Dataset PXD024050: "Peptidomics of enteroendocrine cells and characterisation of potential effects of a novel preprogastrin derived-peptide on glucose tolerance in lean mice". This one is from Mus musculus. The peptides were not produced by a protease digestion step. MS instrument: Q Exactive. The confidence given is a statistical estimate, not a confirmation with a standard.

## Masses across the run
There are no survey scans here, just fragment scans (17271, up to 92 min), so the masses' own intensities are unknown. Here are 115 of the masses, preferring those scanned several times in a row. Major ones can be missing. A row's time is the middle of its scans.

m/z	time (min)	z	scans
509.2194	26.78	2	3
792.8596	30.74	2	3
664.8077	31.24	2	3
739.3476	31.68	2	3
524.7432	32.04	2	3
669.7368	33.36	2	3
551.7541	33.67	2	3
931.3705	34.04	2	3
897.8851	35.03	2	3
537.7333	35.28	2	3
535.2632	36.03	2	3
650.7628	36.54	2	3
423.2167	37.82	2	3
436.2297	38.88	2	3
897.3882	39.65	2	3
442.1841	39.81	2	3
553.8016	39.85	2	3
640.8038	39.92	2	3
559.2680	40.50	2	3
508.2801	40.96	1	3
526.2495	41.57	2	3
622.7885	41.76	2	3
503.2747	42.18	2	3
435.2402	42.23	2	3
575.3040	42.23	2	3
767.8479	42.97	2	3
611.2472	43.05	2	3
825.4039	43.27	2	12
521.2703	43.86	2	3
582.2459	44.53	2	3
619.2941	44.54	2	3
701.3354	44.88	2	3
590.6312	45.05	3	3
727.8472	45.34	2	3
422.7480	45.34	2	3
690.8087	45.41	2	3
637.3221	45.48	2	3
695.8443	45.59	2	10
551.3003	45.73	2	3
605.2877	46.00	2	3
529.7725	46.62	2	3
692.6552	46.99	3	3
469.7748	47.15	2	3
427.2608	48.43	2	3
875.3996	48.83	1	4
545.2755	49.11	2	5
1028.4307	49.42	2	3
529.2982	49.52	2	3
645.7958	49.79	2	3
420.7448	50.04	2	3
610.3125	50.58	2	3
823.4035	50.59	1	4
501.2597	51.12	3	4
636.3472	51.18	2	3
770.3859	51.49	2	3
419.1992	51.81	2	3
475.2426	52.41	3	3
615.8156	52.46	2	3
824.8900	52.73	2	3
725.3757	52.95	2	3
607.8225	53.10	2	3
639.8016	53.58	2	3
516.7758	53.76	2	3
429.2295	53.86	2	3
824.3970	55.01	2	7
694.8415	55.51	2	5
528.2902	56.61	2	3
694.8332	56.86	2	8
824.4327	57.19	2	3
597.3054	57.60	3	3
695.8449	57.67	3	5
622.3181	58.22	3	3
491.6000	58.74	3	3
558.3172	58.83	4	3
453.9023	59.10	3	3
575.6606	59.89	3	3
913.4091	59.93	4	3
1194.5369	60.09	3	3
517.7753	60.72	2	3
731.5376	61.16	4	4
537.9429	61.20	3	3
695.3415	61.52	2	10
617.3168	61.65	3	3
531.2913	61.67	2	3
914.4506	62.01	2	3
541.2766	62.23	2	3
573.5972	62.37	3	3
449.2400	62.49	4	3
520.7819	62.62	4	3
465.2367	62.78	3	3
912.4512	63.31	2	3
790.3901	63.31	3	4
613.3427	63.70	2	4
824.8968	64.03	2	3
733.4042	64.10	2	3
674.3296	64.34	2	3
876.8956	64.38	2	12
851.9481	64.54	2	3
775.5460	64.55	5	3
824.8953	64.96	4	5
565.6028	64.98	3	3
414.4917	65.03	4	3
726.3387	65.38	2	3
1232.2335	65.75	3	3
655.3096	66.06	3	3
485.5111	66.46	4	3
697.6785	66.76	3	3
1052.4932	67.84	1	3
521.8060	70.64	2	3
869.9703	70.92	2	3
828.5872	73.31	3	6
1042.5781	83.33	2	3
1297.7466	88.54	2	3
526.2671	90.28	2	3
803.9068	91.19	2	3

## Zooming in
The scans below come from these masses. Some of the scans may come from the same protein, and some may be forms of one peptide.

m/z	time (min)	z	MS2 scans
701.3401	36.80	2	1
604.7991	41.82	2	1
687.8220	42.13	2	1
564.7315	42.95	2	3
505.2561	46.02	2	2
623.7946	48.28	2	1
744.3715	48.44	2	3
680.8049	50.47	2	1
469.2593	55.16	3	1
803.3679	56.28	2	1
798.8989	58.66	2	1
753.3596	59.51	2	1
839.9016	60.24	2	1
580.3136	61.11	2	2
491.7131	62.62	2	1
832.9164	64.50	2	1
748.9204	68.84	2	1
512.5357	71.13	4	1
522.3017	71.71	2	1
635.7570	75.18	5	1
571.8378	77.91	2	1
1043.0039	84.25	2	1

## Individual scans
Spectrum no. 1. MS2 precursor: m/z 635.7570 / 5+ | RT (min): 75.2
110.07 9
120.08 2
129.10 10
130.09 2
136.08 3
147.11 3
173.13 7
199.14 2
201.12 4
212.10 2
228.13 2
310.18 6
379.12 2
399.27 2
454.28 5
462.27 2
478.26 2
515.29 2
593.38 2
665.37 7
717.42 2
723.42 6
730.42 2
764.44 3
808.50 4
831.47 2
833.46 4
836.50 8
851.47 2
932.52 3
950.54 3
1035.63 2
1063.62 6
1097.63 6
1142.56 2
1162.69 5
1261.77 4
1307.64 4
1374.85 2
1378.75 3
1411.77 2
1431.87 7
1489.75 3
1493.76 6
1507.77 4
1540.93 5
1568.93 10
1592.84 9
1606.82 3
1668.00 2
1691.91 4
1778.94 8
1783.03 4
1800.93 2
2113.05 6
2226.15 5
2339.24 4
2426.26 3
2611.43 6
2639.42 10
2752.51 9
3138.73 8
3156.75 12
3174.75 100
Match: unknown
Part of the spectrum fits: RVPTPNVSVVDLTC(cam)RLEKPAKY (4+), giving 310.18 -> y2 | 454.28 -> b4 | 478.26 -> y4 | 665.37 -> b6 | 764.44 -> b7 | 851.47 -> b8 | 950.54 -> b9 | 1378.75 -> y11 | 1592.84 -> y13 | 1691.91 -> y14 | 1778.94 -> y15

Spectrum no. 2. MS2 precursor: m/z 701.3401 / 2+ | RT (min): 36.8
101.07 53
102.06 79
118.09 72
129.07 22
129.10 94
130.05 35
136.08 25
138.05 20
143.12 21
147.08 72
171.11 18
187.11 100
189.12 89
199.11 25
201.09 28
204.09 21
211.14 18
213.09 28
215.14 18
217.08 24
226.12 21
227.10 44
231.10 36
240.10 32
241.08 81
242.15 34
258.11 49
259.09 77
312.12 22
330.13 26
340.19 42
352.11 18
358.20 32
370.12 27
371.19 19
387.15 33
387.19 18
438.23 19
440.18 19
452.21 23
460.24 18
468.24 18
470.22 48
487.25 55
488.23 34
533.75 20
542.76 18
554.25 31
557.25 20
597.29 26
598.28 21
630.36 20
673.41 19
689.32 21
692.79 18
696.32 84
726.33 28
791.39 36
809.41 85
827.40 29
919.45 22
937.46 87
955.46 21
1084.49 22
Match: EEKTPEIQEEAV
Chance of being right: 99%
Fragment ions: 101.07 -> immonium Q | 102.06 -> a1 | 118.09 -> y1 | 171.11 -> y2-H2O | 189.12 -> y2 | 231.10 -> a2 | 241.08 -> b2-H2O | 259.09 -> b2 | 312.12 -> internal-EEA-H2O | 330.13 -> internal-EEA | 340.19 -> internal-PEI | 371.19 -> internal-EIQ | 387.19 -> b3 | 460.24 -> a4 | 468.24 -> internal-PEIQ | 470.22 -> b4-H2O | 488.23 -> b4 | 533.75 -> b9-H2O^2 | 542.76 -> b9^2 | 557.25 -> y5-H2O | 597.29 -> internal-PEIQE | 598.28 -> b10-H2O^2 | 696.32 -> b6-H2O | 726.33 -> internal-PEIQEE | 809.41 -> b7-H2O | 827.40 -> b7 | 937.46 -> b8-H2O | 955.46 -> b8

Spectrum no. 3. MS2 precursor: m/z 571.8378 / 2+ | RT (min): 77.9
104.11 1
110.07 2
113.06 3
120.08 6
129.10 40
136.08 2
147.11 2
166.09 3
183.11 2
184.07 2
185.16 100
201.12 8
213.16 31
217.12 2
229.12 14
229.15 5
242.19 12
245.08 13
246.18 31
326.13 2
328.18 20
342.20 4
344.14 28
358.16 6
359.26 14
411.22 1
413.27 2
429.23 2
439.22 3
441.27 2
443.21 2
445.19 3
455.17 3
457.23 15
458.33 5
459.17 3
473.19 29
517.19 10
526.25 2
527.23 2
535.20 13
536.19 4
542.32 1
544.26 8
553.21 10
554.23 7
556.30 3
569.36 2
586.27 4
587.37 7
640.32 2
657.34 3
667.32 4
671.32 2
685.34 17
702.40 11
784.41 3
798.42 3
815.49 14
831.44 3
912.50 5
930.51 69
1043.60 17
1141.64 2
Match: VLDLDEVIKV
Chance of being right: 99%
Fragment ions: 185.16 -> a2 | 201.12 -> internal-LD-CO | 213.16 -> b2 | 229.12 -> internal-LD | 229.15 -> y2-NH3 | 242.19 -> internal-IK | 245.08 -> internal-DE | 246.18 -> y2 | 328.18 -> b3 | 342.20 -> internal-LDL | 344.14 -> internal-DLD | 358.16 -> internal-LDE | 359.26 -> y3 | 413.27 -> a4 | 441.27 -> b4 | 457.23 -> internal-LDLD | 458.33 -> y4 | 473.19 -> internal-DLDE | 556.30 -> b5 | 569.36 -> y5-H2O | 587.37 -> y5 | 657.34 -> a6 | 667.32 -> b6-H2O | 685.34 -> b6 | 702.40 -> y6 | 784.41 -> b7 | 815.49 -> y7 | 912.50 -> y8-H2O | 930.51 -> y8 | 1043.60 -> y9

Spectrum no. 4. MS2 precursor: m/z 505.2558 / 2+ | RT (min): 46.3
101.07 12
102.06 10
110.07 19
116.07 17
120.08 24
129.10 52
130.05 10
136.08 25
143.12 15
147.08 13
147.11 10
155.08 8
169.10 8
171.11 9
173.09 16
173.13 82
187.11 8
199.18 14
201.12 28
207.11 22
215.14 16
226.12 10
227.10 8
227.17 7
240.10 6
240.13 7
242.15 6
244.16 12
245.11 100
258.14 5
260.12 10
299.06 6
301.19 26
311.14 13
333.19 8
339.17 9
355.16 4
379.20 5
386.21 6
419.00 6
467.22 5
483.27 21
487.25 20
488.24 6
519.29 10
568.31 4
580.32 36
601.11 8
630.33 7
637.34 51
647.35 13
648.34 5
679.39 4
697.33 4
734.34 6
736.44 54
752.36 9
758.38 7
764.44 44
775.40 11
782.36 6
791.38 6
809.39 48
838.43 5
Match: SLGDGPPGGRP
Chance of being right: 99%
Fragment ions: 116.07 -> y1 | 173.13 -> a2 | 201.12 -> b2 | 240.13 -> b3-H2O | 258.14 -> b3 | 355.16 -> b4-H2O | 386.21 -> y4 | 483.27 -> y5 | 580.32 -> y6 | 637.34 -> y7 | 752.36 -> y8 | 791.38 -> y9-H2O | 809.39 -> y9

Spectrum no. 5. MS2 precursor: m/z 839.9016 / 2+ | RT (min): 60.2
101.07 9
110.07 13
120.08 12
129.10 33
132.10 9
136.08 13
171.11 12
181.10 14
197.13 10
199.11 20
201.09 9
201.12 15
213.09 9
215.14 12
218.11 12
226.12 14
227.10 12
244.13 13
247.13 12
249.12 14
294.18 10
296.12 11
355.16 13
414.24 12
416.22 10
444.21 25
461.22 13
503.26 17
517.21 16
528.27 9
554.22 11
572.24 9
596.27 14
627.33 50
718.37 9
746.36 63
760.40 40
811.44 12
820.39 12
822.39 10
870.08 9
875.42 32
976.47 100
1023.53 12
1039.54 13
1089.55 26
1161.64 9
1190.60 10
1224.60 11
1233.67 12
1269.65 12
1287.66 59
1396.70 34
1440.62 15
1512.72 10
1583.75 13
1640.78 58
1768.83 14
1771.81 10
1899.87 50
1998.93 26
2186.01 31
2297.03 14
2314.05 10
Match: EFDPTITDGSLSGPSR
Chance of being right: 99%
Fragment ions: 120.08 -> immonium F | 249.12 -> a2 | 416.22 -> y4 | 503.26 -> y5 | 528.27 -> internal-PTITD | 572.24 -> b5-H2O | 760.40 -> y8 | 875.42 -> y9 | 976.47 -> y10 | 1089.55 -> y11 | 1190.60 -> y12 | 1269.65 -> y13-H2O | 1287.66 -> y13

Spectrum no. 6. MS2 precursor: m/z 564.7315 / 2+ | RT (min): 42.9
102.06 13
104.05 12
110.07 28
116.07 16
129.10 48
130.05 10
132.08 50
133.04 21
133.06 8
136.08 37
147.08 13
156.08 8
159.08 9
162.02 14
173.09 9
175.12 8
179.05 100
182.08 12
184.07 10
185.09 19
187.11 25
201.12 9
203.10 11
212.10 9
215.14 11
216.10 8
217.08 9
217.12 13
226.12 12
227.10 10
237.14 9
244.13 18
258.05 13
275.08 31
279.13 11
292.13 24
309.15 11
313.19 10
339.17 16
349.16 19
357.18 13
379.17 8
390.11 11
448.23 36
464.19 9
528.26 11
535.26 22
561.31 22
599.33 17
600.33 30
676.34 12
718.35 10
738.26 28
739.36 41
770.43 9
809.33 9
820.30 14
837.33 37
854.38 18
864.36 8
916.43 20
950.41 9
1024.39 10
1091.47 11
Match: NC(cam)DPNHVIC(cam)
Chance of being right: 99%
Fragment ions: 110.07 -> immonium H | 133.04 -> immonium C(cam) | 179.05 -> y1 | 258.05 -> b2-NH3 | 275.08 -> b2 | 292.13 -> y2 | 349.16 -> internal-PNH | 390.11 -> b3 | 448.23 -> internal-PNHV | 464.19 -> internal-DPNH | 528.26 -> y4 | 561.31 -> internal-PNHVI | 738.26 -> b6 | 739.36 -> y6 | 809.33 -> a7 | 820.30 -> b7-NH3 | 837.33 -> b7 | 854.38 -> y7 | 950.41 -> b8

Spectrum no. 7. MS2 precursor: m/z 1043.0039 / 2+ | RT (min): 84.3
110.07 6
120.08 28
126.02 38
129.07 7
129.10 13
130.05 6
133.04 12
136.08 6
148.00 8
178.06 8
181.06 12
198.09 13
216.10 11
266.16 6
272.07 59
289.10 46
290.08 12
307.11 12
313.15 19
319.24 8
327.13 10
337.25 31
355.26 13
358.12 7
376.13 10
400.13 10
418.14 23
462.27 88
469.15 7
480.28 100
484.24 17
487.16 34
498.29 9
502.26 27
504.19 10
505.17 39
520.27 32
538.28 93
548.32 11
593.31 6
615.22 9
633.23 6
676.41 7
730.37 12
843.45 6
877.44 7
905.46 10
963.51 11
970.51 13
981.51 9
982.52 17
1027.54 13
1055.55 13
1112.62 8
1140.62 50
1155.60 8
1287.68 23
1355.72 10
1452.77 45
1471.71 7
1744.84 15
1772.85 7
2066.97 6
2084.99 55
Match: (ac)-SC(cam)QSQPSLLHKYMGIFF
Chance of being right: 99%
Fragment ions: 110.07 -> immonium H | 120.08 -> immonium F | 130.05 -> b1 | 133.04 -> immonium C(cam) | 136.08 -> immonium Y | 272.07 -> b2-H2O | 290.08 -> b2 | 313.15 -> y2 | 358.12 -> internal-C(cam)QS-H2O | 376.13 -> internal-C(cam)QS | 400.13 -> b3-H2O | 418.14 -> b3 | 487.16 -> b4-H2O | 504.19 -> internal-C(cam)QSQ | 505.17 -> b4 | 548.32 -> internal-PSLLH | 615.22 -> b5-H2O | 633.23 -> b5 | 676.41 -> internal-PSLLHK | 905.46 -> y7 | 1155.60 -> y9 | 1355.72 -> y11 | 1452.77 -> y12 | 1471.71 -> b12 | 1744.84 -> a15 | 1772.85 -> b15 | 2084.99 -> precursor

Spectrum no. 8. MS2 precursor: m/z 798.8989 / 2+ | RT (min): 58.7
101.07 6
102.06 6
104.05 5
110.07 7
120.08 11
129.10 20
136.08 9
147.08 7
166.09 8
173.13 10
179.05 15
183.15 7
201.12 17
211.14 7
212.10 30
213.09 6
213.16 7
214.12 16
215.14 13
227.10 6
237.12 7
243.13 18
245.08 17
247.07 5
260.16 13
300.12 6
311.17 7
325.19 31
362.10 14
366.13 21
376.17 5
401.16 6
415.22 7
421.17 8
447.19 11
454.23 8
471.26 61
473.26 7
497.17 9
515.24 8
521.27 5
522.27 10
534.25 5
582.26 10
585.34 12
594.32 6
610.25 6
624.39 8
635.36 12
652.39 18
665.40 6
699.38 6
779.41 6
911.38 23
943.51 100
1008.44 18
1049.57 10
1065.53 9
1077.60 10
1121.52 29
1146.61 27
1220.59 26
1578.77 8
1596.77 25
Match: TSETLSQAGQKASAAF
Chance of being right: 90%
Fragment ions: 101.07 -> immonium Q | 102.06 -> immonium E | 120.08 -> immonium F | 166.09 -> y1 | 237.12 -> y2 | 300.12 -> b3-H2O | 401.16 -> b4-H2O | 594.32 -> y6 | 779.41 -> y8 | 1065.53 -> y11

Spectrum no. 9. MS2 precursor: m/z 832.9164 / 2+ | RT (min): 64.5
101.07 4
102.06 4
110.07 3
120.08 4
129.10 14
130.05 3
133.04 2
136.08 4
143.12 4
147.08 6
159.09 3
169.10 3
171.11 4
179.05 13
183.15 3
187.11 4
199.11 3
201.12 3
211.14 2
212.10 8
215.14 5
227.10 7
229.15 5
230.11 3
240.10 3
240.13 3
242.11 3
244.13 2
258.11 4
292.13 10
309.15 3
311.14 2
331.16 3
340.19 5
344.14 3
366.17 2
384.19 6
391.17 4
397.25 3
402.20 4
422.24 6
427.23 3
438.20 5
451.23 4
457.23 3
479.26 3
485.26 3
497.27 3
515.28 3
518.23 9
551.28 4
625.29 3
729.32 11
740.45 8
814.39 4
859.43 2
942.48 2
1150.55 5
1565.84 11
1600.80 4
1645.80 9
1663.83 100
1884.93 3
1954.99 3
Match: STAAALPNPIPNPEIC(cam)
Chance of being right: 90%
Fragment ions: 102.06 -> immonium E | 133.04 -> immonium C(cam) | 179.05 -> y1 | 242.11 -> b3-H2O | 292.13 -> y2 | 331.16 -> b4 | 384.19 -> b5-H2O | 402.20 -> b5 | 497.27 -> b6-H2O | 515.28 -> b6 | 518.23 -> y4 | 729.32 -> y6 | 1150.55 -> y10

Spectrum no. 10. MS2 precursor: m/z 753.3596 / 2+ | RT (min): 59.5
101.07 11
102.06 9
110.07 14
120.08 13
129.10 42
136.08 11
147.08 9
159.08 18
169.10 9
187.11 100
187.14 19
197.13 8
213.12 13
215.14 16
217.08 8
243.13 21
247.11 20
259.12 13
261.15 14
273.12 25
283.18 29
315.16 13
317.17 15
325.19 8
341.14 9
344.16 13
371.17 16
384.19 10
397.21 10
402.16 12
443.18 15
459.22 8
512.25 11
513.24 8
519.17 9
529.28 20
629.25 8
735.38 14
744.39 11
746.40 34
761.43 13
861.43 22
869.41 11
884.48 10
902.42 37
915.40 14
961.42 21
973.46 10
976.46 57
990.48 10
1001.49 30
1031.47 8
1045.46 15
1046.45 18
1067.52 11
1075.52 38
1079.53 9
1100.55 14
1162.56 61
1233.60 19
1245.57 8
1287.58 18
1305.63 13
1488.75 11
Match: SANASVDDSRLEEL
Chance of being right: 99%
Fragment ions: 102.06 -> immonium E | 159.08 -> b2 | 243.13 -> y2-H2O | 273.12 -> b3 | 344.16 -> b4 | 512.25 -> b6-H2O | 746.40 -> y6 | 861.43 -> y7 | 976.46 -> y8 | 1075.52 -> y9 | 1162.56 -> y10 | 1233.60 -> y11 | 1245.57 -> b12

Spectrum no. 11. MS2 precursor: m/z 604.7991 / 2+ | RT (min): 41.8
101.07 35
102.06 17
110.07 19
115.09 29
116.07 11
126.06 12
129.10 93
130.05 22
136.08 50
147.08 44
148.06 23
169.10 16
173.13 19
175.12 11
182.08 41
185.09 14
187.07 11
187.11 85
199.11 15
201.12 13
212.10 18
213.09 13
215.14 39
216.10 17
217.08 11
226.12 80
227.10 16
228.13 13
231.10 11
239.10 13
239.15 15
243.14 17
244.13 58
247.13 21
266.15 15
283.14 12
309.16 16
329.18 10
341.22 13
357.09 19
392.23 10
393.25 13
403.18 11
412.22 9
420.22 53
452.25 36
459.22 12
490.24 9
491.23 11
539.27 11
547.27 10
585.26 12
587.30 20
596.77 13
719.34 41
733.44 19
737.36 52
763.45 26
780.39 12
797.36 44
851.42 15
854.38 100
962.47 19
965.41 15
Match: TPNVGGPGGPQVE
Chance of being right: 90%
Fragment ions: 101.07 -> immonium Q | 102.06 -> immonium E | 130.05 -> y1-H2O | 148.06 -> y1 | 199.11 -> b2 | 247.13 -> y2 | 412.22 -> b4 | 719.34 -> b9-H2O | 737.36 -> b9 | 962.47 -> b11

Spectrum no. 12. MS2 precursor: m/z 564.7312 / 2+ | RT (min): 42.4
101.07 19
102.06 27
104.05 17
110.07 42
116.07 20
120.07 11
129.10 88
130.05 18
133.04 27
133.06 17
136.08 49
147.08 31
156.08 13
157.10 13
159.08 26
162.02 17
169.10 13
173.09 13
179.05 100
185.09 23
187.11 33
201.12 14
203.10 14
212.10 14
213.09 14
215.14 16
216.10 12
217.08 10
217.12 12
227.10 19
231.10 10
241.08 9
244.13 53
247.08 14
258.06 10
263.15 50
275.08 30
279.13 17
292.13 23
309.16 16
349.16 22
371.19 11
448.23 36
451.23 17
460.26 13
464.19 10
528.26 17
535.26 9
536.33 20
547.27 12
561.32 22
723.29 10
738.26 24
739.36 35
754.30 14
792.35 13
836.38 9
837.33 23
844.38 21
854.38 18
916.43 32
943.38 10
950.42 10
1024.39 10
Same precursor as scan 6. The peaks in common include scan 6's b6, b7, b8, y1, y2, y4, y6 and y7.
Match: NC(cam)DPNHVIC(cam)
Chance of being right: 99%
Fragment ions: 110.07 -> immonium H | 133.04 -> immonium C(cam) | 179.05 -> y1 | 258.06 -> b2-NH3 | 275.08 -> b2 | 292.13 -> y2 | 349.16 -> internal-PNH | 448.23 -> internal-PNHV | 464.19 -> internal-DPNH | 528.26 -> y4 | 561.32 -> internal-PNHVI | 738.26 -> b6 | 739.36 -> y6 | 836.38 -> y7-H2O | 837.33 -> b7 | 854.38 -> y7 | 950.42 -> b8

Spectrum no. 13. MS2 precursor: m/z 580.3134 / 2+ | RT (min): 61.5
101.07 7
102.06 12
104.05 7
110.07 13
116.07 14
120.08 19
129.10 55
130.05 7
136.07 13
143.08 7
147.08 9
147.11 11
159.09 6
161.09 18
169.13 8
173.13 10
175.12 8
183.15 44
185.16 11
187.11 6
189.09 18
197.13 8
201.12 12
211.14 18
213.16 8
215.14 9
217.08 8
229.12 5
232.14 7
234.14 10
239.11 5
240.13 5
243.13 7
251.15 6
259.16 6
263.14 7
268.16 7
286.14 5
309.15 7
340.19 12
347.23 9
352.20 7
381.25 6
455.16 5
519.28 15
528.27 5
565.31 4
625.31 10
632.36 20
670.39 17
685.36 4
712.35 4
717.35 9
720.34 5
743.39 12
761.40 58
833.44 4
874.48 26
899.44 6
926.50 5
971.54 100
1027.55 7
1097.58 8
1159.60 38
Match: TSPIELGDISK
Chance of being right: 99%
Fragment ions: 102.06 -> immonium E | 129.10 -> y1-H2O | 147.11 -> y1 | 161.09 -> a2 | 189.09 -> b2 | 234.14 -> y2 | 286.14 -> b3 | 340.19 -> internal-PIE | 347.23 -> y3 | 519.28 -> y5 | 528.27 -> b5 | 625.31 -> internal-PIELGD | 632.36 -> y6 | 743.39 -> y7-H2O | 761.40 -> y7 | 874.48 -> y8 | 971.54 -> y9

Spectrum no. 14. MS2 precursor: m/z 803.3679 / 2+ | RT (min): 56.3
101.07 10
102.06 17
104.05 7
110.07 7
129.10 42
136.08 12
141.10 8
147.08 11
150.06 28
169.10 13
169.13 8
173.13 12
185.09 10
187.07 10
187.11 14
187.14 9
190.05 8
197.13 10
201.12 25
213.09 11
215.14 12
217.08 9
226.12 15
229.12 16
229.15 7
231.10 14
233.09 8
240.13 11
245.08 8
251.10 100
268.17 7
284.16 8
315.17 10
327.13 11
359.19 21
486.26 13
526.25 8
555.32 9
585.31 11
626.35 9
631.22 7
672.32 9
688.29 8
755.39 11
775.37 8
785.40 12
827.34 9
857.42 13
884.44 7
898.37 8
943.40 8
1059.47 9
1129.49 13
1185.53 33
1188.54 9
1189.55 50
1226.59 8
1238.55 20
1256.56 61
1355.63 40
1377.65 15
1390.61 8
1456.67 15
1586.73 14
Match: KTEPVAEEGEDAVTM
Chance of being right: 99%
Fragment ions: 102.06 -> immonium E | 104.05 -> immonium M | 150.06 -> y1 | 233.09 -> y2-H2O | 251.10 -> y2 | 268.17 -> internal-PVA | 359.19 -> b3 | 626.35 -> b6 | 755.39 -> b7 | 884.44 -> b8 | 1185.53 -> b11 | 1238.55 -> b12-H2O | 1256.56 -> b12 | 1355.63 -> b13 | 1456.67 -> b14

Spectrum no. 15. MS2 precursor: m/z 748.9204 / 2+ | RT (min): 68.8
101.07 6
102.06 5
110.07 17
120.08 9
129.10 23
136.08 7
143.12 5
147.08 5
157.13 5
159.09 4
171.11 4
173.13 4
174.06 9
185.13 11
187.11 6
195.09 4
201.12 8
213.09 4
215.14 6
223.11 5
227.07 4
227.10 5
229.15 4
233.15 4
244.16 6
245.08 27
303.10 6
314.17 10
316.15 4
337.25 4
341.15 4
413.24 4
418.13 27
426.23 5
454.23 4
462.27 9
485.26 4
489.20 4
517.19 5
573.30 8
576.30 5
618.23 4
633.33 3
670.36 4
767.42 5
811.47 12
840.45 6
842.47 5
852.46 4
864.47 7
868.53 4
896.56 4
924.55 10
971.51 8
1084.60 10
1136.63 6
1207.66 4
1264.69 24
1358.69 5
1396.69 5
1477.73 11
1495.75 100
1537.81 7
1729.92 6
Match: LAEVIERIPDAGIT
Chance of being right: 99%
Fragment ions: 102.06 -> y1-H2O | 157.13 -> a2 | 185.13 -> b2 | 215.14 -> y2-H2O | 233.15 -> y2 | 314.17 -> b3 | 341.15 -> internal-PDAG | 413.24 -> b4 | 454.23 -> internal-PDAGI | 811.47 -> b7 | 842.47 -> y8 | 896.56 -> a8 | 924.55 -> b8 | 971.51 -> y9 | 1084.60 -> y10 | 1136.63 -> b10 | 1207.66 -> b11 | 1264.69 -> b12

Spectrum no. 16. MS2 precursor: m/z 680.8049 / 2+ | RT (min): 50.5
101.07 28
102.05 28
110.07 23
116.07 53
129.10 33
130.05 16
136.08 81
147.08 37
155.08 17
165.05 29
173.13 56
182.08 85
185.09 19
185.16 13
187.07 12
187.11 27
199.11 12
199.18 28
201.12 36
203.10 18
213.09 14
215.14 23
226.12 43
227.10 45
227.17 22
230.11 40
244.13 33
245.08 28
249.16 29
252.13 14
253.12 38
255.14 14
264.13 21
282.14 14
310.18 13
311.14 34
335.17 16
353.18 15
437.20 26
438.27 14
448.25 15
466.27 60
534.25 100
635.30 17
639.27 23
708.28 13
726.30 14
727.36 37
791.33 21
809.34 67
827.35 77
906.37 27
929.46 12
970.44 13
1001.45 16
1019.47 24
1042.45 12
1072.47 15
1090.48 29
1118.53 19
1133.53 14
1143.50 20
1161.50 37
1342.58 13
Match: SLEGDHSTPPSAY
Chance of being right: 99%
Fragment ions: 102.05 -> immonium E | 110.07 -> immonium H | 136.08 -> immonium Y | 173.13 -> a2 | 182.08 -> y1 | 201.12 -> b2 | 253.12 -> y2 | 264.13 -> internal-PPS-H2O | 282.14 -> internal-PPS | 353.18 -> internal-PPSA | 437.20 -> y4 | 534.25 -> y5 | 635.30 -> y6 | 639.27 -> b6 | 708.28 -> b7-H2O | 726.30 -> b7 | 809.34 -> b8-H2O | 827.35 -> b8 | 1090.48 -> b11-H2O | 1161.50 -> b12-H2O

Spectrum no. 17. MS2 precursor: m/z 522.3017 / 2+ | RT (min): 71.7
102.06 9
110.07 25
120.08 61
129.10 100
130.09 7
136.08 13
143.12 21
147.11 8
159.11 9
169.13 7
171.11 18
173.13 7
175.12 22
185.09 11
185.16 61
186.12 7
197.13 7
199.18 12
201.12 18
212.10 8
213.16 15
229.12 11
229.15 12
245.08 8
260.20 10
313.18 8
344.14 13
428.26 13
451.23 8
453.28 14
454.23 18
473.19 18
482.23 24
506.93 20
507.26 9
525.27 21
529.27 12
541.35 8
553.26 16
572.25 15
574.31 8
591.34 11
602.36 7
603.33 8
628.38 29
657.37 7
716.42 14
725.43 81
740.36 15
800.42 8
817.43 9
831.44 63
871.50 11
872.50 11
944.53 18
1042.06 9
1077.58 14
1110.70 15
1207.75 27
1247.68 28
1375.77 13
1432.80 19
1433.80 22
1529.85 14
Compared with scan 3, this peptide measures about 99.07 Da lighter. The peaks in common include scan 3's b2. Shifted by that mass: that scan's y2 to 147.11 (y1 here), y3 to 260.20 (y2 here), y6 to 603.33 (y5 here), y7 to 716.42 (y6 here), y8 to 831.44 (y7 here).
Match: VLDLDEVIK
Chance of being right: 99%
Fragment ions: 102.06 -> immonium E | 129.10 -> y1-H2O | 130.09 -> y1-NH3 | 147.11 -> y1 | 185.16 -> a2 | 213.16 -> b2 | 260.20 -> y2 | 603.33 -> y5 | 716.42 -> y6 | 831.44 -> y7 | 944.53 -> y8

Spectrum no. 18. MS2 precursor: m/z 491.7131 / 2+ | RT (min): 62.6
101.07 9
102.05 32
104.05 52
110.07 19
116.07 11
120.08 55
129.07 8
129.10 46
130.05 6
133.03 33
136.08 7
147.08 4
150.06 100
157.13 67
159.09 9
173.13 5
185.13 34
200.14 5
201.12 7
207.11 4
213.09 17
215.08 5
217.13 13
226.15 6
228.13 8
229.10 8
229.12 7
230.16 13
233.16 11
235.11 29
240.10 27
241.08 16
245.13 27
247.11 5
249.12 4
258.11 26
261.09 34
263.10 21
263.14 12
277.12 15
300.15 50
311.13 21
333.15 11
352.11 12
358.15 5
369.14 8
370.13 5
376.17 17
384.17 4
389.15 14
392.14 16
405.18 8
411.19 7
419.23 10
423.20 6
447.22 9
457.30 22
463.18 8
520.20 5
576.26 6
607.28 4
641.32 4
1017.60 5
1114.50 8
Match: none found

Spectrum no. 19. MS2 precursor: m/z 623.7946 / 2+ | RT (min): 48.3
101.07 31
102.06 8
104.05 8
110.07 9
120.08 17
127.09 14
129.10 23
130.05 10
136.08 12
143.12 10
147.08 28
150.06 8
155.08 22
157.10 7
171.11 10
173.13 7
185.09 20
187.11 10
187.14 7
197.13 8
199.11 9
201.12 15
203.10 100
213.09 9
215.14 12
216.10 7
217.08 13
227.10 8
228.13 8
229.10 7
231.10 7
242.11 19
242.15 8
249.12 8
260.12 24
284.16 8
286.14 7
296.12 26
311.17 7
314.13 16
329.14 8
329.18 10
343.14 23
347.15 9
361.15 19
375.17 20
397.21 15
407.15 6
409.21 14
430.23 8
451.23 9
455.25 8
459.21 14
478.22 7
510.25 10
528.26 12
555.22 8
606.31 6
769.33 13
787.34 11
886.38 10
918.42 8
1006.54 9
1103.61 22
Match: DPTITDGSLSGPS
Chance of being right: 99%
Fragment ions: 185.09 -> a2 | 203.10 -> y2 | 213.09 -> b2 | 242.11 -> y3-H2O | 260.12 -> y3 | 286.14 -> a3 | 296.12 -> b3-H2O | 314.13 -> b3 | 329.14 -> y4-H2O | 347.15 -> y4 | 409.21 -> b4-H2O | 528.26 -> b5 | 769.33 -> b8-H2O | 787.34 -> b8

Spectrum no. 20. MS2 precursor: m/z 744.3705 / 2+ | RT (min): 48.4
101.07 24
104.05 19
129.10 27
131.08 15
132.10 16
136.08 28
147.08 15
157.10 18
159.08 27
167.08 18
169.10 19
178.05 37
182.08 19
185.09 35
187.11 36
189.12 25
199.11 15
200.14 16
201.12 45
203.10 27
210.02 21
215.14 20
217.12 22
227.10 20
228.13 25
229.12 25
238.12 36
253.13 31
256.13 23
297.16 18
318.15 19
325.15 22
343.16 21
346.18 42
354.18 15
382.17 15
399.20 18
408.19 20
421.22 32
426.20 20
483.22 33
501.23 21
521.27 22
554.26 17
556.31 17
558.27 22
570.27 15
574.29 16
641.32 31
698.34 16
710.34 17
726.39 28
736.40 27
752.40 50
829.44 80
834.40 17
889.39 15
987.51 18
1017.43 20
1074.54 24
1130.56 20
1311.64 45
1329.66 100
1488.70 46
Match: SAPSASGTPNKETAGL
Chance of being right: 99%
Fragment ions: 131.08 -> a2 | 132.10 -> y1 | 159.08 -> b2 | 189.12 -> y2 | 228.13 -> a3 | 238.12 -> b3-H2O | 256.13 -> b3 | 325.15 -> b4-H2O | 343.16 -> b4 | 483.22 -> b6-H2O | 501.23 -> b6 | 641.32 -> internal-PNKETA | 829.44 -> y8 | 987.51 -> y10 | 1074.54 -> y11 | 1311.64 -> y14-H2O | 1329.66 -> y14

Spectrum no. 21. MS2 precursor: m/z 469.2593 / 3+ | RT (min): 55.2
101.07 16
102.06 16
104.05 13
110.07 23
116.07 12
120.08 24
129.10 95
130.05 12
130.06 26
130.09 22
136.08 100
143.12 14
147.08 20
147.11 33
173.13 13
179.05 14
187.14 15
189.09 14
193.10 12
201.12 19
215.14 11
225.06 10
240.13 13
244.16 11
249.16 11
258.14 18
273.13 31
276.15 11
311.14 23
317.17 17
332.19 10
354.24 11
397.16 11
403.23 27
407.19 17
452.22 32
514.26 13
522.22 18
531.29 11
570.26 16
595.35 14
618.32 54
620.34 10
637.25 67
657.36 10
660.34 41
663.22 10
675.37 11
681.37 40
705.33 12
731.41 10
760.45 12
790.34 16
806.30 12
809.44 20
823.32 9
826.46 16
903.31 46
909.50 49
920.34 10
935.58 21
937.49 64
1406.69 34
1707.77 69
Match: KKTSETLSQAGQK
Chance of being right: 99%
Fragment ions: 102.06 -> immonium E | 129.10 -> b2^2 | 130.09 -> y1-NH3 | 147.11 -> y1 | 258.14 -> y2-NH3 | 332.19 -> y3 | 403.23 -> y4 | 514.26 -> y5-NH3 | 531.29 -> y5 | 618.32 -> y6 | 657.36 -> b6-H2O | 675.37 -> b6 | 731.41 -> y7

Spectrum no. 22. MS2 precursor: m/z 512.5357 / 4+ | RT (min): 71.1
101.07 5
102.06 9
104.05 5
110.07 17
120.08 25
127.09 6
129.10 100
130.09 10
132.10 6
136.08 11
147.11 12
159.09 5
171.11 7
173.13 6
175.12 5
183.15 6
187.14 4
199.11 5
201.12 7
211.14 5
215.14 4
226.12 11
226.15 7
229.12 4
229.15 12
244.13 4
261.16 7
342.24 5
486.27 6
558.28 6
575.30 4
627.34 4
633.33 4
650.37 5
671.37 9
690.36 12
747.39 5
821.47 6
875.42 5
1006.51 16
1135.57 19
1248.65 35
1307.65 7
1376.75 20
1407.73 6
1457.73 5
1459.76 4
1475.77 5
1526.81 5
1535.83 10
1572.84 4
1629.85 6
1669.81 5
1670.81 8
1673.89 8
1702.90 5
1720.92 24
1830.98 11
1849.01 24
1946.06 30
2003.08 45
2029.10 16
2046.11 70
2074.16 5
Match: TPKGSSLKIEERAEFLNK
Chance of being right: 99%
Fragment ions: 102.06 -> immonium E | 120.08 -> immonium F | 129.10 -> y1-H2O | 130.09 -> y1-NH3 | 147.11 -> y1 | 171.11 -> a2 | 199.11 -> b2 | 244.13 -> y2-NH3 | 261.16 -> y2 | 558.28 -> b6 | 671.37 -> b7 | 1135.57 -> y9 | 1248.65 -> y10 | 1376.75 -> y11 | 1526.81 -> b14 | 1673.89 -> b15 | 1702.90 -> y15-H2O | 1720.92 -> y15 | 1830.98 -> y16-H2O | 1849.01 -> y16 | 1946.06 -> y17

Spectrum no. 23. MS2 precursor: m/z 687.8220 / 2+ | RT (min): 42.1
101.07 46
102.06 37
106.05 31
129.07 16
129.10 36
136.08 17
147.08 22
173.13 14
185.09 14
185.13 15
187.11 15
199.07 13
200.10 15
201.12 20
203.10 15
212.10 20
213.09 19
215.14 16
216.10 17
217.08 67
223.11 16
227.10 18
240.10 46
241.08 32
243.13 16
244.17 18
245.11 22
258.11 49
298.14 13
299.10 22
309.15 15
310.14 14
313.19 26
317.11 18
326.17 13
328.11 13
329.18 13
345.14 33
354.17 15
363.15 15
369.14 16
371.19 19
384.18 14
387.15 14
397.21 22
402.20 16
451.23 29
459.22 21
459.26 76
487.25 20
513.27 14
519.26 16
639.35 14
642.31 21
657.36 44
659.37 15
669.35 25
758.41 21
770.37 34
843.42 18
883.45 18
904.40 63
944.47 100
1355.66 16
Match: LAQAEEQLEQES
Chance of being right: 99%
Fragment ions: 102.06 -> immonium E | 106.05 -> y1 | 185.13 -> b2 | 217.08 -> y2-H2O | 313.19 -> b3 | 345.14 -> y3-H2O | 363.15 -> y3 | 513.27 -> b5 | 642.31 -> b6 | 770.37 -> b7 | 883.45 -> b8

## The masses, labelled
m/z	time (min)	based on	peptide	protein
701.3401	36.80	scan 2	EEKTPEIQEEAV	Cald1
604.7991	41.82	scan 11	TPNVGGPGGPQVE	Myh14
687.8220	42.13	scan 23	LAQAEEQLEQES	Myh14
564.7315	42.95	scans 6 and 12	NC(cam)DPNHVIC(cam)	Sult6b2
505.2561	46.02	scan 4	SLGDGPPGGRP	Myh14
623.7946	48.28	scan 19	DPTITDGSLSGPS	Cald1
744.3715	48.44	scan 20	SAPSASGTPNKETAGL	Cald1
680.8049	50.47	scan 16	SLEGDHSTPPSAY	Anxa2
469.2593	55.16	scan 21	KKTSETLSQAGQK	Tpd52
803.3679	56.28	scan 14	KTEPVAEEGEDAVTM	Tpd52
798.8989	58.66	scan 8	TSETLSQAGQKASAAF	Tpd52
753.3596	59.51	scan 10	SANASVDDSRLEEL	Uba1
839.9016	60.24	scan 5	EFDPTITDGSLSGPSR	Cald1
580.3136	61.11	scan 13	TSPIELGDISK	Sult6b2
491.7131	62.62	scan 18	unassigned	-
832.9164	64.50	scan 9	STAAALPNPIPNPEIC(cam)	Aldh1b1
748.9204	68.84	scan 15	LAEVIERIPDAGIT	Sult6b2
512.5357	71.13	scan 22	TPKGSSLKIEERAEFLNK	Cald1
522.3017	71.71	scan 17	VLDLDEVIK	Aldh1b1
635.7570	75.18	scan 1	unassigned	-
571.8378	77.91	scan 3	VLDLDEVIKV	Aldh1b1
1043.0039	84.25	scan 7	(ac)-SC(cam)QSQPSLLHKYMGIFF	Sult6b2

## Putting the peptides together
- Scans 2, 5, 19, 20 and 22: 5 peptides of Caldesmon 1 (Cald1, E9QA15). These scans cover residues 120-135, 211-222, 614-631 and 698-713 of its 768 residues.
- Scans 3, 9 and 17: 3 peptides of Aldehyde dehydrogenase X, mitochondrial (Aldh1b1, Q9CZS1). These scans cover residues 22-37 and 138-147 of its 519 residues.
- Scans 4, 11 and 23: 3 peptides of Myosin-14 (Myh14, Q6URW6). These scans cover residues 33-45, 656-666 and 1844-1855 of its 2000 residues.
- Scans 6, 7, 12, 13 and 15: 4 peptides of Sulfotransferase (Sult6b2, B7ZWN4). These scans cover residues 2-18, 53-66, 68-78 and 226-234 of its 290 residues.
- Scans 8, 14 and 21: 3 peptides of Tumor protein D52 (Tpd52, Q62393). These scans cover residues 49-63 and 136-153 of its 224 residues.